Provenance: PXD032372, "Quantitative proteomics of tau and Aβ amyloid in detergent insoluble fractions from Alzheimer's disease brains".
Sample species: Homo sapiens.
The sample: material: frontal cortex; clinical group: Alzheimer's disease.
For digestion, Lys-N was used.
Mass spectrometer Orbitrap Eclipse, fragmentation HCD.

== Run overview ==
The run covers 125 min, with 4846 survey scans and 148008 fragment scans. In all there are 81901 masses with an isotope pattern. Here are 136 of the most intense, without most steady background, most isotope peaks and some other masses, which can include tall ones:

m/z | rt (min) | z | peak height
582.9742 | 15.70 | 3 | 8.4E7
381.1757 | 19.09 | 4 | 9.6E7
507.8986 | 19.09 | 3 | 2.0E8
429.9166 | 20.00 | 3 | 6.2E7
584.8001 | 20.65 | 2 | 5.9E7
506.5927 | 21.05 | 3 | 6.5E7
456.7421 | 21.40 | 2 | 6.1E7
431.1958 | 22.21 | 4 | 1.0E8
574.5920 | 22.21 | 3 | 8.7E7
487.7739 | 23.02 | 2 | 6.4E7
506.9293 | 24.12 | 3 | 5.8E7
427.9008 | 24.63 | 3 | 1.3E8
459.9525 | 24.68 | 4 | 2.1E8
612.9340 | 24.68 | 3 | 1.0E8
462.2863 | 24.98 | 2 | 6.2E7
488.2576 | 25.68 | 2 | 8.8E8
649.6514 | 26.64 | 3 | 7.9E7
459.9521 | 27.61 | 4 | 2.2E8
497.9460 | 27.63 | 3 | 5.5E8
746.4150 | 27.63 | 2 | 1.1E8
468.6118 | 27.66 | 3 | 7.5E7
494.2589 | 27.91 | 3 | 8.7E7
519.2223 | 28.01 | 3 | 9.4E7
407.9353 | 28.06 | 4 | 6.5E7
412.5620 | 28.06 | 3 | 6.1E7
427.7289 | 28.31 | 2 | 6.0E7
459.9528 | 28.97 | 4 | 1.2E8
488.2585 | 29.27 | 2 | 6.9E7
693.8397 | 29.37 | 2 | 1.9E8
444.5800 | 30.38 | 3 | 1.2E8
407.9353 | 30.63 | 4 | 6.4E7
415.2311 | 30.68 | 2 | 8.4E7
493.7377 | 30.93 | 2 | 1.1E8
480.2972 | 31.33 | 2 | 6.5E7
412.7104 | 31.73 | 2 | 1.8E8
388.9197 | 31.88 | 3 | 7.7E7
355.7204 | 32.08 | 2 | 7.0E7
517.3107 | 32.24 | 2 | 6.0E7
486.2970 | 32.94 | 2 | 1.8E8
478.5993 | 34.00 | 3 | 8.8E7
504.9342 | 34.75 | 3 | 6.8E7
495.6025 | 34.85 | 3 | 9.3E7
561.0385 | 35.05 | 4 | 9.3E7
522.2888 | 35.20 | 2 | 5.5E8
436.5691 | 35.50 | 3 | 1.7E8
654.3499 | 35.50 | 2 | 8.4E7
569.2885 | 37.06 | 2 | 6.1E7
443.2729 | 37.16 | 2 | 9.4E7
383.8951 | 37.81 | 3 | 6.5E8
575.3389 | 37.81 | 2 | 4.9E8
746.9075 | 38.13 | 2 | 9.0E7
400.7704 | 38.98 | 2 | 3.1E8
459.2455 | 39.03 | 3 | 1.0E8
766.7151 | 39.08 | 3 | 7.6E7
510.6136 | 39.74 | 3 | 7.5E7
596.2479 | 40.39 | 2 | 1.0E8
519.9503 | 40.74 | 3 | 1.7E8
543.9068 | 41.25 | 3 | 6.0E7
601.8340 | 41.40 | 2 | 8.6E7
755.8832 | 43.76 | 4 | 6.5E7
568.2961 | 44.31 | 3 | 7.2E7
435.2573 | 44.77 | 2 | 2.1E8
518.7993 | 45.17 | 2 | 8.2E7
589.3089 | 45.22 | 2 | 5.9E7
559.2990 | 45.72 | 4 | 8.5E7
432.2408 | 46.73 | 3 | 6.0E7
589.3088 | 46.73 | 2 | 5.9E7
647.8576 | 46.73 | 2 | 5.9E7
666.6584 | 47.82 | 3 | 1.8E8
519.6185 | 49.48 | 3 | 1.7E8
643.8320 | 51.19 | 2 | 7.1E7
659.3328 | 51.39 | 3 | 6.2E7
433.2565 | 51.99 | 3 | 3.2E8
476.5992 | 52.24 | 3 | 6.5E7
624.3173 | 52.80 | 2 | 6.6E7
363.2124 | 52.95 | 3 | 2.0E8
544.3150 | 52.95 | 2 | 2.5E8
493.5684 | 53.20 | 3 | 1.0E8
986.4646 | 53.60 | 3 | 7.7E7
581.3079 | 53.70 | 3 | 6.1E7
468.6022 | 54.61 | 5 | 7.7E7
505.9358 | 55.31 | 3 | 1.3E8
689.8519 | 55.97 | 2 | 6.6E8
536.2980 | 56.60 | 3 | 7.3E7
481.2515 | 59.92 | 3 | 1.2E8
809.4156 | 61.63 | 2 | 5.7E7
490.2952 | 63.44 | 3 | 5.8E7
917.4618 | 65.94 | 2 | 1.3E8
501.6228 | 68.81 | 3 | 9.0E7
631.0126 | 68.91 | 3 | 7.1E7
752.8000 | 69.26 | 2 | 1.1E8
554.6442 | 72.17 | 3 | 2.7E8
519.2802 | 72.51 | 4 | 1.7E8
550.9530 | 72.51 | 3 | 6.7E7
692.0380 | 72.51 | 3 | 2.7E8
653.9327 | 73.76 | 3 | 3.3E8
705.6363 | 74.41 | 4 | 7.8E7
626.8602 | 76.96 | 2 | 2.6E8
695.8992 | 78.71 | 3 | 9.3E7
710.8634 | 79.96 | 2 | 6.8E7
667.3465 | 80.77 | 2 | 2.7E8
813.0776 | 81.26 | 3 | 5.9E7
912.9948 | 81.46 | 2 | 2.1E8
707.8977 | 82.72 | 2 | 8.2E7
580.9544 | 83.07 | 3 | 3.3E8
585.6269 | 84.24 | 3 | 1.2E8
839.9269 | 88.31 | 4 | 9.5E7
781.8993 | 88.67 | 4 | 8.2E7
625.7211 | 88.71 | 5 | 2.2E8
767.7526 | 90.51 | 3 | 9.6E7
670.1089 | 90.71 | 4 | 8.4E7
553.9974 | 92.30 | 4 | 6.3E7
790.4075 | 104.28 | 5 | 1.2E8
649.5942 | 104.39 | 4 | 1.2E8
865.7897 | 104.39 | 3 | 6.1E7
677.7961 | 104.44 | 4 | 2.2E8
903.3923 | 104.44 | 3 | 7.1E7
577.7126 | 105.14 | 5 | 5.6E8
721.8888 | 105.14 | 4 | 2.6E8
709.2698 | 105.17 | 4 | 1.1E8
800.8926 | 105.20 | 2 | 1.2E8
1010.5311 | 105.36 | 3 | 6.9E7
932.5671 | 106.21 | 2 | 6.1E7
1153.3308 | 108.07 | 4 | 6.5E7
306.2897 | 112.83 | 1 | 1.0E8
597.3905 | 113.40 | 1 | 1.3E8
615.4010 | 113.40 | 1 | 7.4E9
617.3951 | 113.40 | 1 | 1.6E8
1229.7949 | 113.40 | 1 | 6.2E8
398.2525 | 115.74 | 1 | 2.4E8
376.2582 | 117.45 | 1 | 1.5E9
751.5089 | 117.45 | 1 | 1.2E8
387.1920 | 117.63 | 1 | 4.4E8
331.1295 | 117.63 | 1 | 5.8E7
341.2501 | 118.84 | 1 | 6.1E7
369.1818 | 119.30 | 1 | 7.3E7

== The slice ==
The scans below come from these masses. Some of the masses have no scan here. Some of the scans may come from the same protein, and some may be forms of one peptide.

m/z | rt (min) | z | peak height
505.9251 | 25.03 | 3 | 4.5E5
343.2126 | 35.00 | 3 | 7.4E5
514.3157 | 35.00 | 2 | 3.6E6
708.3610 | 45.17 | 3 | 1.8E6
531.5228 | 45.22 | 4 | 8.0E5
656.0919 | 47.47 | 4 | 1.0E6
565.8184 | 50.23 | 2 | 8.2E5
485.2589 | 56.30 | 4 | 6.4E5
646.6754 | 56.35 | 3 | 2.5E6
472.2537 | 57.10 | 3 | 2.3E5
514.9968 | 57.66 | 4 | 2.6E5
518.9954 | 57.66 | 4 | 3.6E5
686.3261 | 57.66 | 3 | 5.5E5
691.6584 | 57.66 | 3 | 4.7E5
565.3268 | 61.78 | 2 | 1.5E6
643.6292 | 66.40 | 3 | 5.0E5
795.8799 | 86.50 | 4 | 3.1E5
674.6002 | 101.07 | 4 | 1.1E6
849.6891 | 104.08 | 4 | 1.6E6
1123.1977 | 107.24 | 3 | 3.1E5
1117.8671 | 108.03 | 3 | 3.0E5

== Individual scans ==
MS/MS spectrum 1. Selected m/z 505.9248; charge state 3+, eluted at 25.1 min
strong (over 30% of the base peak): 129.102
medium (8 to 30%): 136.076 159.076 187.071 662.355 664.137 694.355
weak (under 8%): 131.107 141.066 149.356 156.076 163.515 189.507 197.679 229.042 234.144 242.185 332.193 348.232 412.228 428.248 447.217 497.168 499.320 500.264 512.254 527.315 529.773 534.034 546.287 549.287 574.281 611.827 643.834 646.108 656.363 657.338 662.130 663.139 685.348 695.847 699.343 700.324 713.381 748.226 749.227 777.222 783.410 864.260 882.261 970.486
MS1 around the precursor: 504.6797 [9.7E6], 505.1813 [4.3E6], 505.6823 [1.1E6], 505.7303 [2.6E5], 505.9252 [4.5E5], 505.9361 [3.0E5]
Putative peptide: KVAEVEGEQVDNKA (fairly high, 90%)
Source protein: Mitochondrial proton/calcium exchanger protein (LETM1, O95202)
Assigned peaks:
* 527.32 = b(5)
* 546.29 = y(5)
* 332.19 = y(3)
* 447.22 = y(4)
* 713.38 = b(7)
* 656.36 = b(6)
* 428.25 = b(4)
* 970.49 = b(9)
* 499.32 = a(5)

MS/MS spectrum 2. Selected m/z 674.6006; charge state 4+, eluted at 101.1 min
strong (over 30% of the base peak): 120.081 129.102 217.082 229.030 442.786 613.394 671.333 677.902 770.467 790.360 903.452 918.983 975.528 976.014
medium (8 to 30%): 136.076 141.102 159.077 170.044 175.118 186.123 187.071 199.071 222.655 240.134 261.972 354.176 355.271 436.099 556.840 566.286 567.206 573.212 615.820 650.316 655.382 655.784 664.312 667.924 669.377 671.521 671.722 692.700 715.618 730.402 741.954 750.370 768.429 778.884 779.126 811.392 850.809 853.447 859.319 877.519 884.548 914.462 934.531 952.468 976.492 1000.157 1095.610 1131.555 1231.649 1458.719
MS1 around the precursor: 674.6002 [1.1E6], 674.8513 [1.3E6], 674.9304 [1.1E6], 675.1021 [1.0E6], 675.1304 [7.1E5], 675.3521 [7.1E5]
Putative peptide: KLIC[Carbamidomethyl]C[Carbamidomethyl]DILDVLDKHLIPAANTGES (fairly high, 90%)
Source protein: 14-3-3 protein epsilon (YWHAE, P62258)
Assigned peaks:
* 975.53 = b(16)^2
* 903.45 = b(7)
* 918.98 = b(15)^2
* 790.36 = b(6)
* 217.08 = y(2)-H2O
* 1131.56 = b(9)
* 240.13 = internal PAA
* 853.45 = b(14)-H2O^2
* 730.40 = b(19)^3
* 354.18 = internal PAAN
* 355.27 = b(3)
* 566.29 = b(9)^2
* 436.10 = internal C[Carbamidomethyl]C[Carbamidomethyl]D
* 1458.72 = b(12)
* 615.82 = b(10)^2

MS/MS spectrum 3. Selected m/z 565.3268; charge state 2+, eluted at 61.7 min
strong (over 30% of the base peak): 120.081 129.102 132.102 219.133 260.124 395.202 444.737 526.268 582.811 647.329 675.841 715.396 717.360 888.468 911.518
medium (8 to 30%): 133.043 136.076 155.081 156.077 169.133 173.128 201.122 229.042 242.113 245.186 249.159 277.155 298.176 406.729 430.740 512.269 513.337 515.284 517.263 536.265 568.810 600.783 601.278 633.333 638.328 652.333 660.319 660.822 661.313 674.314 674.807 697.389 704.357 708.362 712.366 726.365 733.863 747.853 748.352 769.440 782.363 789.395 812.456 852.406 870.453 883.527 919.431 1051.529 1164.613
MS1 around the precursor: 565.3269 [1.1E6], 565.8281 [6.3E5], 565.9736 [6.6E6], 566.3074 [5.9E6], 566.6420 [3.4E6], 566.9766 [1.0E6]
Putative peptide: KLTGISDPVTV (high, 99%)
Source protein: Noelin (OLFM1, Q99784)
Assigned peaks:
* 219.13 = y(2)
* 715.40 = b(7)
* 911.52 = b(9)
* 888.47 = y(9)
* 512.27 = y(5)-H2O
* 406.73 = b(8)^2
* 812.46 = b(8)
* 201.12 = y(2)-H2O
* 883.53 = a(9)
* 697.39 = b(7)-H2O
* 513.34 = b(5)
* 298.18 = internal PVT
* 870.45 = y(9)-H2O
Probably mixed in: KALSDHHVYLEGTLL, charge 3, m/z 565.97; its peaks: y(1) 132.10, y(2) 245.19, b(5) 515.28, b(7) 789.40, b(9) 1051.53, b(10) 1164.61

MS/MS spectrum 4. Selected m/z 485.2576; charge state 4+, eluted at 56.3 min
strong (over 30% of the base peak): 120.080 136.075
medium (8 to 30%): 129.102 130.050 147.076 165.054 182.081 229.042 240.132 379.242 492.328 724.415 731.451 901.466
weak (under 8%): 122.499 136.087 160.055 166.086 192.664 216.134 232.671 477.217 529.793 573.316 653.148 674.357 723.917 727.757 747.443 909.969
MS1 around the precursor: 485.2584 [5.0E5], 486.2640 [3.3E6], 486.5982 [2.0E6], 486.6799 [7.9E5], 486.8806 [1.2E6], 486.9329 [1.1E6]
Putative peptide: KHLIPAANTGESKVFYY (fairly high, 90%)
Source protein: 14-3-3 protein epsilon (YWHAE, P62258)
Assigned peaks:
* 136.08 = Y immonium
* 120.08 = F immonium
* 182.08 = y(1)
* 492.33 = b(4)
* 379.24 = b(3)
* 240.13 = internal PAA
* 731.45 = b(7)
* 724.42 = b(14)^2+i
* 723.92 = b(14)^2
* 216.13 = internal SK

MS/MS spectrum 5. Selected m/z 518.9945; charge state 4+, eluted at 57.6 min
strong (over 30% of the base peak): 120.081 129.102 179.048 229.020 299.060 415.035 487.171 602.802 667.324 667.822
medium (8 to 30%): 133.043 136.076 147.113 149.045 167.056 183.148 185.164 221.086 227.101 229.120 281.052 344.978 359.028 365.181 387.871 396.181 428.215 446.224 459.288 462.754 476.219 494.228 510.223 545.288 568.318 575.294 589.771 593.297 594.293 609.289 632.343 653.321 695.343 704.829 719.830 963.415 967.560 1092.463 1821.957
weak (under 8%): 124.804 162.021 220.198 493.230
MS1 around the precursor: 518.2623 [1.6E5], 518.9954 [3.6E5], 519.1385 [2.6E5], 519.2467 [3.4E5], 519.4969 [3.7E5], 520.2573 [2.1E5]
Putative peptide: KLAEQAERYDEM[Oxidation]VESMK (fairly high, 90%)
Source protein: 14-3-3 protein epsilon (YWHAE, P62258)
Assigned peaks:
* 129.10 = y(1)-H2O
* 667.82 = b(11)^2+i
* 667.32 = b(11)^2
* 602.80 = b(10)^2
* 594.29 = b(10)-NH3^2
* 476.22 = y(4)-H2O
* 147.11 = y(1)
* 593.30 = y(5)
* 494.23 = y(4)
* 136.08 = Y immonium
* 545.29 = b(9)^2

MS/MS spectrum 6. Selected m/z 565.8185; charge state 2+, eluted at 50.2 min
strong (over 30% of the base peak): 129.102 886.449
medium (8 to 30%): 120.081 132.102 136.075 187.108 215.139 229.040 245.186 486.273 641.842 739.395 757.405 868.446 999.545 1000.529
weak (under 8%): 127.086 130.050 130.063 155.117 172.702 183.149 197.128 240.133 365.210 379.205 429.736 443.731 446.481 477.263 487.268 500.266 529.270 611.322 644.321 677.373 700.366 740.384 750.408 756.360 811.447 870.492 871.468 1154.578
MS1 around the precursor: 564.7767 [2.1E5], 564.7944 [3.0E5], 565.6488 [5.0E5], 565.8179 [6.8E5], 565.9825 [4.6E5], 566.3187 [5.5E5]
Putative peptide: KEKEELELL (fairly high, 90%)
Source protein: Mitochondrial proton/calcium exchanger protein (LETM1, O95202)
Assigned peaks:
* 886.45 = b(7)
* 132.10 = y(1)
* 245.19 = y(2)
* 757.41 = b(6)
* 999.55 = b(8)
* 868.45 = b(7)-H2O
* 739.40 = b(6)-H2O
* 500.27 = b(8)^2
* 240.13 = b(2)-H2O
* 644.32 = b(5)
* 740.38 = b(6)-NH3
* 443.73 = b(7)^2
* 379.21 = b(6)^2

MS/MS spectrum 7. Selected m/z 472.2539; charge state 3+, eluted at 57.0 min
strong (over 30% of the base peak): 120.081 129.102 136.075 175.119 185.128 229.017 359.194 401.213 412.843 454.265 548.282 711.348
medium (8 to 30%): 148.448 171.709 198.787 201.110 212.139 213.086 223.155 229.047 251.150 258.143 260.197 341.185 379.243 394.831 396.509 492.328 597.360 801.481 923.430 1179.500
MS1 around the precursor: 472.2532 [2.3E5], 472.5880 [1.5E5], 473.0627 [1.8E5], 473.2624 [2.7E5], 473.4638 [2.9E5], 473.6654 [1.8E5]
Putative peptide: KIHIPDYFPER (high, 99%)
Source protein: BTB/POZ domain-containing protein KCTD8 (KCTD8, Q6ZWB6)
Assigned peaks:
* 401.21 = y(3)
* 120.08 = F immonium
* 136.08 = Y immonium
* 175.12 = y(1)
* 711.35 = y(5)
* 548.28 = y(4)
* 213.09 = internal PD
* 251.15 = internal IH
* 492.33 = b(4)
* 923.43 = y(7)
* 201.11 = y(3)^2
* 379.24 = b(3)
* 223.16 = internal IH-CO

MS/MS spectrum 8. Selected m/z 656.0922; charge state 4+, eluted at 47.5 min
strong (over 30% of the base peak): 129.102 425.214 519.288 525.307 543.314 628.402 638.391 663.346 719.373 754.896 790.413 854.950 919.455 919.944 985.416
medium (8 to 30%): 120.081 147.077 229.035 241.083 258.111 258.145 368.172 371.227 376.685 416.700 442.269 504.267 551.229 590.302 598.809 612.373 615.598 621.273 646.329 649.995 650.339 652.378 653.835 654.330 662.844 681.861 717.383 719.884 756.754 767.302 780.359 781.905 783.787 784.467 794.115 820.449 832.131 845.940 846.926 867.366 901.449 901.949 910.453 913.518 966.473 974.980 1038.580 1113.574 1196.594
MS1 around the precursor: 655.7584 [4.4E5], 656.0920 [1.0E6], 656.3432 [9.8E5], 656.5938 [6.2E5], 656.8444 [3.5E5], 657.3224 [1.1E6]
Putative peptide: KLEATLQEEAAIQQEHREKELQ (high, 99%)
Source protein: Mitochondrial proton/calcium exchanger protein (LETM1, O95202)
Assigned peaks:
* 790.41 = y(13)^2
* 543.31 = b(5)
* 719.37 = y(11)^2
* 638.39 = b(6)-H2O
* 754.90 = y(12)^2
* 919.46 = y(15)^2
* 854.95 = y(14)^2
* 525.31 = b(5)-H2O
* 654.33 = y(10)-NH3^2
* 784.47 = b(7)
* 845.94 = y(14)-H2O^2
* 147.08 = y(1)
* 442.27 = b(4)
* 662.84 = y(10)^2
* 901.95 = b(16)-NH3^2
* 1196.59 = y(9)
* 598.81 = y(9)^2
* 781.91 = y(13)-NH3^2
* 653.84 = y(10)-H2O^2
* 258.15 = internal EK
* 910.45 = b(16)^2
* 371.23 = b(3)
* 1113.57 = b(10)
* 974.98 = y(16)-NH3^2
* 901.45 = b(16)-H2O^2
* 590.30 = y(9)-NH3^2
* 646.33 = y(5)
* 258.11 = internal QE

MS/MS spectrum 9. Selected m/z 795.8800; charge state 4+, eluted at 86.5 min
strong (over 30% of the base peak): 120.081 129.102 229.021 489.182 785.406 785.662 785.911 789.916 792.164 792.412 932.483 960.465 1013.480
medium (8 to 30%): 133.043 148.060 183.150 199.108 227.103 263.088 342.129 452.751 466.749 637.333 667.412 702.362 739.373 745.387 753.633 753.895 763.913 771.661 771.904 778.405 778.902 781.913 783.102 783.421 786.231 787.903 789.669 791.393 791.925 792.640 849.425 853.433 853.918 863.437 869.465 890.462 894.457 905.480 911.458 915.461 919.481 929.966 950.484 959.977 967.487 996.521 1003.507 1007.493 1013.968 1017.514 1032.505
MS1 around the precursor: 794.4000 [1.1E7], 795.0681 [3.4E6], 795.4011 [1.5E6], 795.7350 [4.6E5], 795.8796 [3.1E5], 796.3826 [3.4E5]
Putative peptide: KYREANGLPIMESNC[Carbamidomethyl]FDPSKIQLPEDE (fairly high, 90%)
Source protein: NADH dehydrogenase [ubiquinone] 1 beta subcomplex subunit 11, mitochondrial (NDUFB11, Q9NX14)
Assigned peaks:
* 120.08 = F immonium
* 489.18 = y(4)
* 932.48 = b(8)
* 1013.48 = b(17)^2
* 342.13 = internal PED
* 466.75 = b(8)^2
* 667.41 = internal PSKIQL
* 263.09 = y(2)
* 148.06 = y(1)
* 745.39 = b(13)^2
* 637.33 = b(11)^2
* 915.46 = b(8)-NH3
* 133.04 = C(cam) immonium

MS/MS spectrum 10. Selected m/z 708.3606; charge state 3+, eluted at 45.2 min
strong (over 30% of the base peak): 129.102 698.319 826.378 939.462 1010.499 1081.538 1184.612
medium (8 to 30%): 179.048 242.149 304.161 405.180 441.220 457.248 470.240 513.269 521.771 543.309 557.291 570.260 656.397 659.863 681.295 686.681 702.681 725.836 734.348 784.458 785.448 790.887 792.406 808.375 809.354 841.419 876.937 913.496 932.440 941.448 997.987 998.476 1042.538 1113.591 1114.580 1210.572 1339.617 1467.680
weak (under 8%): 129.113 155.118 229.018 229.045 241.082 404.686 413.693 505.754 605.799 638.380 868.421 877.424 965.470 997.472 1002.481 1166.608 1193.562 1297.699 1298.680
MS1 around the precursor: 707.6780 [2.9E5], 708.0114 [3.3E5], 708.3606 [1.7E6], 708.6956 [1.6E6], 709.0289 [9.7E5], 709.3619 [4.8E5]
Compared with scan 8, the neutral mass is about 498.28 Da lighter. The peaks in common include that scan's b(5) and b(7). Shifted by that mass, divided by the ion's charge: scan 8's y(9) to 698.32 (y(5) here), y(11)^2 to 470.24 (y(7)^2 here), y(12)^2 to 505.75 (y(8)^2 here), y(14)^2 to 605.80 (y(10)^2 here).
Putative peptide: KLEATLQEEAAIQQEHRE (high, 99%)
Source protein: Mitochondrial proton/calcium exchanger protein (LETM1, O95202)
Assigned peaks:
* 826.38 = y(6)
* 939.46 = y(7)
* 698.32 = y(5)
* 1010.50 = y(8)
* 1184.61 = b(11)
* 1081.54 = y(9)
* 441.22 = y(3)
* 809.35 = y(6)-NH3
* 913.50 = b(8)
* 1042.54 = b(9)
* 784.46 = b(7)
* 1339.62 = y(11)
* 656.40 = b(6)
* 570.26 = y(4)
* 1210.57 = y(10)
* 997.99 = y(17)^2
* 941.45 = y(16)^2
* 521.77 = b(9)^2
* 876.94 = y(15)^2
* 702.68 = precursor-NH3^3
* 543.31 = b(5)
* 470.24 = y(7)^2
* 557.29 = b(10)^2
* 405.18 = y(6)-NH3^2
* 790.89 = y(13)^2
* 304.16 = y(2)
* 808.38 = y(6)-H2O
* 681.30 = y(5)-NH3
* 734.35 = y(12)^2
* 932.44 = y(16)-H2O^2
* 242.15 = internal LQ
* 841.42 = y(14)^2
* 725.84 = y(12)-NH3^2
* 457.25 = b(8)^2
* 1467.68 = y(12)
* 505.75 = y(8)^2
* 404.69 = y(6)-H2O^2
* 638.38 = b(6)-H2O
* 413.69 = y(6)^2
* 1297.70 = b(12)
* 1166.61 = b(11)-H2O
* 605.80 = y(10)^2
* 1193.56 = y(10)-NH3
* 868.42 = y(15)-NH3^2
* 129.11 = R immonium

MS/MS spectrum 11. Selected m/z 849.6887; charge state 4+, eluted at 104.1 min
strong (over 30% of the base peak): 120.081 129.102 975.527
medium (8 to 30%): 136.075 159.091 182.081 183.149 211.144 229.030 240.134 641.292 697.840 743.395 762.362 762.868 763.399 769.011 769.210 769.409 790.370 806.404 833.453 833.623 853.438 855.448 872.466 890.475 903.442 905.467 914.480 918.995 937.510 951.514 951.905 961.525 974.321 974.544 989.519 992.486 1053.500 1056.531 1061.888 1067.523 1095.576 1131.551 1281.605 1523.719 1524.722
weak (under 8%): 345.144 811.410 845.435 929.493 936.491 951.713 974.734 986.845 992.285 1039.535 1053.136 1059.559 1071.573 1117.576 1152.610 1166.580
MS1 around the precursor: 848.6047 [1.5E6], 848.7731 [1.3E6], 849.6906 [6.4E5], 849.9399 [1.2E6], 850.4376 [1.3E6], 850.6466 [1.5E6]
Relative to scan 2, this peptide measures about 700.35 Da heavier. Shared peaks include that scan's b(6), b(7), b(9), b(15)^2 and b(16)^2.
Putative peptide: KLIC[Carbamidomethyl]C[Carbamidomethyl]DILDVLDKHLIPAANTGESKVFYY (fairly high, 90%)
Source protein: 14-3-3 protein epsilon (YWHAE, P62258)
Assigned peaks:
* 120.08 = F immonium
* 975.53 = b(16)^2
* 136.08 = Y immonium
* 919.00 = b(15)^2
* 182.08 = y(1)
* 1131.55 = b(9)
* 903.44 = b(7)
* 853.44 = b(14)-H2O^2
* 905.47 = y(16)^2
* 762.36 = a(6)
* 806.40 = y(6)
* 790.37 = b(6)
* 992.49 = y(8)
* 240.13 = internal PAA
* 345.14 = y(2)
* 1059.56 = b(18)^2
* 845.44 = precursor-NH3^4

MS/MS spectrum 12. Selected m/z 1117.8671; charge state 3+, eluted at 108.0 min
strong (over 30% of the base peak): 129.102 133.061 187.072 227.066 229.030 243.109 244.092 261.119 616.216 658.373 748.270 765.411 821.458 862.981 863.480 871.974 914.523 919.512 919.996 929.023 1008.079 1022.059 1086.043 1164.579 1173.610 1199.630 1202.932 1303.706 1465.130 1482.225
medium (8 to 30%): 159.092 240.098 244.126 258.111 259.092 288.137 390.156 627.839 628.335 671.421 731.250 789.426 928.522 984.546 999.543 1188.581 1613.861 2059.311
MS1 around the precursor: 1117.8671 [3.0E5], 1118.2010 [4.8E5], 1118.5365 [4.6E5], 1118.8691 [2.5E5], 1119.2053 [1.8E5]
Putative peptide: KDSTLIMQLLRDNLTLWTSDMQGDGEEQN (fairly high, 90%)
Source protein: 14-3-3 protein epsilon (YWHAE, P62258)
Assigned peaks:
* 261.12 = y(2)
* 244.09 = y(2)-NH3
* 243.11 = y(2)-H2O
* 920.00 = b(16)-NH3^2
* 748.27 = y(7)
* 133.06 = y(1)
* 821.46 = b(14)^2
* 863.48 = b(15)-NH3^2
* 871.97 = b(15)^2
* 919.51 = b(16)-H2O^2
* 658.37 = b(6)
* 862.98 = b(15)-H2O^2
* 1164.58 = b(20)-NH3^2
* 159.09 = W immonium
* 928.52 = b(16)^2
* 789.43 = b(7)
* 731.25 = y(7)-NH3
* 390.16 = y(3)
* 244.13 = b(2)

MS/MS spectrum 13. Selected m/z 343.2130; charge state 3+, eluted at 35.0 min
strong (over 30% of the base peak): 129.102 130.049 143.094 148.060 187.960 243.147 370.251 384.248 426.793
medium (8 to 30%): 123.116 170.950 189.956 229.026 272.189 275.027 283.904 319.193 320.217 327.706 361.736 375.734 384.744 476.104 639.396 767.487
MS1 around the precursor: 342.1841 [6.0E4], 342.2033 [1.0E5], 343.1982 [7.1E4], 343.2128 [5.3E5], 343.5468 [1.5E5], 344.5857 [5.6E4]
Putative peptide: KQLRQLLE (high, 99%)
Source protein: Noelin (OLFM1, Q99784)
Assigned peaks:
* 148.06 = y(1)
* 130.05 = y(1)-H2O
* 384.25 = b(6)^2
* 327.71 = b(5)^2
* 375.73 = b(6)-NH3^2
* 767.49 = b(6)
* 319.19 = b(5)-NH3^2

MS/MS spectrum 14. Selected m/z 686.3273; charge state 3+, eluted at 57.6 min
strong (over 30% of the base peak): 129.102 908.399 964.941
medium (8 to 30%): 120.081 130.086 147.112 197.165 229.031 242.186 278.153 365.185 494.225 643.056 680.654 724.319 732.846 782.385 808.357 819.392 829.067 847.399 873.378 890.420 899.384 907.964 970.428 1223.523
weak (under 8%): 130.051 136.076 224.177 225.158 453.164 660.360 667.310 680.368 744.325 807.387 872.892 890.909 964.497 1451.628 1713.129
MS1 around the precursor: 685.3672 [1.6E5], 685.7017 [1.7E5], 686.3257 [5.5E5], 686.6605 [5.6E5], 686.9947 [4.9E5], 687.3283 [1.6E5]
Compared with scan 5, the neutral mass is about 15.99 Da lighter. Recurring here: scan 5's b(11)^2, y(1) and y(4).
Putative peptide: KLAEQAERYDEMVESMK (high, 99%)
Source protein: 14-3-3 protein epsilon (YWHAE, P62258)
Assigned peaks:
* 129.10 = y(1)-H2O
* 908.40 = y(15)^2
* 964.94 = y(16)^2
* 365.19 = y(3)
* 147.11 = y(1)
* 680.65 = precursor-NH3^3
* 808.36 = y(13)^2
* 130.09 = y(1)-NH3
* 782.39 = b(13)^2
* 494.23 = y(4)
* 732.85 = b(12)^2
* 278.15 = y(2)
* 890.42 = b(15)^2
* 724.32 = b(12)-NH3^2
* 899.38 = y(15)-H2O^2
* 242.19 = b(2)
* 667.31 = b(11)^2
* 872.89 = y(14)^2
* 744.33 = y(12)^2
* 224.18 = b(2)-H2O
* 136.08 = Y immonium
* 225.16 = b(2)-NH3

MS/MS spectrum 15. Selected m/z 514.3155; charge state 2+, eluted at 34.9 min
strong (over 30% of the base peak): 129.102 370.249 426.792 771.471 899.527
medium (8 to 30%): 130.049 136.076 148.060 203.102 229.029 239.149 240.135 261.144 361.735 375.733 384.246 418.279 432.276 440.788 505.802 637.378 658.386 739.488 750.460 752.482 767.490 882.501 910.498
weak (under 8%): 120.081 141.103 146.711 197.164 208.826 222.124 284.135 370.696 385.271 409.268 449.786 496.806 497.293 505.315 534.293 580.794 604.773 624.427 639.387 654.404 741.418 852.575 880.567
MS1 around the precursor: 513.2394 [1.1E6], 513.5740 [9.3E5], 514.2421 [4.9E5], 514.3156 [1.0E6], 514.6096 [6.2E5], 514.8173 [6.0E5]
Same neutral mass as scan 13, at another charge and at about the same time. Recurring here: scan 13's b(6), b(6)^2 and y(1).
Putative peptide: KQLRQLLE (high, 99%)
Source protein: Noelin (OLFM1, Q99784)
Assigned peaks:
* 899.53 = y(7)
* 771.47 = y(6)
* 370.25 = b(3)
* 384.25 = b(6)^2
* 440.79 = b(7)^2
* 767.49 = b(6)
* 505.80 = precursor-NH3^2
* 148.06 = y(1)
* 658.39 = y(5)
* 375.73 = b(6)-NH3^2
* 739.49 = a(6)
* 240.14 = b(2)-NH3
* 882.50 = y(7)-NH3
* 750.46 = b(6)-NH3
* 261.14 = y(2)
* 130.05 = y(1)-H2O
* 432.28 = b(7)-NH3^2
* 239.15 = b(2)-H2O
* 637.38 = b(5)-NH3
* 852.58 = a(7)
* 880.57 = b(7)
* 505.32 = precursor-H2O^2
* 654.40 = b(5)

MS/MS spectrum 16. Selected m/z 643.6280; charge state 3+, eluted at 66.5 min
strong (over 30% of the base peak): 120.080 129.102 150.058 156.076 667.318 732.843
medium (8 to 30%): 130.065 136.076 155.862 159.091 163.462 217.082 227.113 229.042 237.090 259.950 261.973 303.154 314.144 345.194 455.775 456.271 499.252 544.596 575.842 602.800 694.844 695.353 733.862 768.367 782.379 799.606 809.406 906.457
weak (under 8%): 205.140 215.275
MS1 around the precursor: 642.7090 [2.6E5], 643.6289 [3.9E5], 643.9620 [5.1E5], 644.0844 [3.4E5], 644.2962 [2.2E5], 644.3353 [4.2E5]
Compared with scan 14, this peptide measures about 128.10 Da lighter. Recurring here: that scan's b(11)^2, b(12)^2 and b(13)^2. Shifted by that mass: scan 14's y(2) to 150.06 (y(1) here), y(3) to 237.09 (y(2) here).
Putative peptide: KLAEQAERYDEMVESM (fairly high, 90%)
Source protein: 14-3-3 protein epsilon (YWHAE, P62258)
Assigned peaks:
* 150.06 = y(1)
* 732.84 = b(12)^2
* 667.32 = b(11)^2
* 136.08 = Y immonium
* 237.09 = y(2)
* 602.80 = b(10)^2
* 782.38 = b(13)^2

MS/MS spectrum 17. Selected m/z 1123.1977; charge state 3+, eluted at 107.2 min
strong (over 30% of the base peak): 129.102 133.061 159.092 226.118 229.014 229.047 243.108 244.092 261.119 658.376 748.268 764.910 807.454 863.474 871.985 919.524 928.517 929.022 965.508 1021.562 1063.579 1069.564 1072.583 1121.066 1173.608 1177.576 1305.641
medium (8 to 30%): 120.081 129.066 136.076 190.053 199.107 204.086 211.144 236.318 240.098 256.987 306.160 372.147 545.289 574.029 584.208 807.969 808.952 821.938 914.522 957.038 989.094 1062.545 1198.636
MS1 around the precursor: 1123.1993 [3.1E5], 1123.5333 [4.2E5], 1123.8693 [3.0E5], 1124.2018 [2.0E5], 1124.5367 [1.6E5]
Relative to scan 12, the neutral mass is about 15.99 Da heavier. Shared peaks include scan 12's b(6), b(16)^2, y(1), y(2) and y(7).
Putative peptide: KDSTLIMQLLRDNLTLWTSDM[Oxidation]QGDGEEQN (fairly high, 90%)
Source protein: 14-3-3 protein epsilon (YWHAE, P62258)
Assigned peaks:
* 929.02 = b(16)^2+i
* 928.52 = b(16)^2
* 243.11 = y(2)-H2O
* 658.38 = b(6)
* 1021.56 = b(17)^2
* 133.06 = y(1)
* 244.09 = y(2)-NH3
* 261.12 = y(2)
* 764.91 = b(13)^2
* 748.27 = y(7)
* 159.09 = W immonium
* 226.12 = b(2)-H2O
* 372.15 = y(3)-H2O
* 545.29 = b(5)

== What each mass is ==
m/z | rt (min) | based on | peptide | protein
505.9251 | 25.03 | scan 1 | KVAEVEGEQVDNKA | LETM1
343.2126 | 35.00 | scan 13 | KQLRQLLE | OLFM1
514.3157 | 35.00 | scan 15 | KQLRQLLE | OLFM1
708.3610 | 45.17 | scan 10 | KLEATLQEEAAIQQEHRE | LETM1
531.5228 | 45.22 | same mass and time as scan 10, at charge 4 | KLEATLQEEAAIQQEHRE | LETM1
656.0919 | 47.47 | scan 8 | KLEATLQEEAAIQQEHREKELQ | LETM1
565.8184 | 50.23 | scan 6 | KEKEELELL | LETM1
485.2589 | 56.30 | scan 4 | KHLIPAANTGESKVFYY | YWHAE
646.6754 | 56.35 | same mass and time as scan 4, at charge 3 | KHLIPAANTGESKVFYY | YWHAE
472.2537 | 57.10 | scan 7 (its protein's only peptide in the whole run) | KIHIPDYFPER | KCTD8 (rests on one peptide)
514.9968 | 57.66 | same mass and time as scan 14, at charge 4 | KLAEQAERYDEMVESMK | YWHAE
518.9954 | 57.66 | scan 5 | KLAEQAERYDEM[Oxidation]VESMK | YWHAE
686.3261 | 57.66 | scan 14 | KLAEQAERYDEMVESMK | YWHAE
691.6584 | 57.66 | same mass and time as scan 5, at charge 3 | KLAEQAERYDEM[Oxidation]VESMK | YWHAE
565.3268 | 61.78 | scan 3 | KLTGISDPVTV | OLFM1
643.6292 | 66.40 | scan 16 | KLAEQAERYDEMVESM | YWHAE
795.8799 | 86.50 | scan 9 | KYREANGLPIMESNC[Carbamidomethyl]FDPSKIQLPEDE | NDUFB11
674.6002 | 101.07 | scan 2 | KLIC[Carbamidomethyl]C[Carbamidomethyl]DILDVLDKHLIPAANTGES | YWHAE
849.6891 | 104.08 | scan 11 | KLIC[Carbamidomethyl]C[Carbamidomethyl]DILDVLDKHLIPAANTGESKVFYY | YWHAE
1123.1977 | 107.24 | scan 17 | KDSTLIMQLLRDNLTLWTSDM[Oxidation]QGDGEEQN | YWHAE
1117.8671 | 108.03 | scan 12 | KDSTLIMQLLRDNLTLWTSDMQGDGEEQN | YWHAE

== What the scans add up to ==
- Scans 1, 6, 8 and 10: 4 peptides of Mitochondrial proton/calcium exchanger protein (LETM1, O95202). These scans cover residues 451-486 and 564-572 of its 739 residues.
- Scans 2, 4, 5, 11, 12, 14, 16 and 17: 6 peptides of 14-3-3 protein epsilon (YWHAE, P62258). These scans cover residues 12-28, 94-122 and 215-243 of its 255 residues.
- Scans 3, 13 and 15: 2 peptides of Noelin (OLFM1, Q99784). These scans cover residues 92-99 and 229-239 of its 485 residues.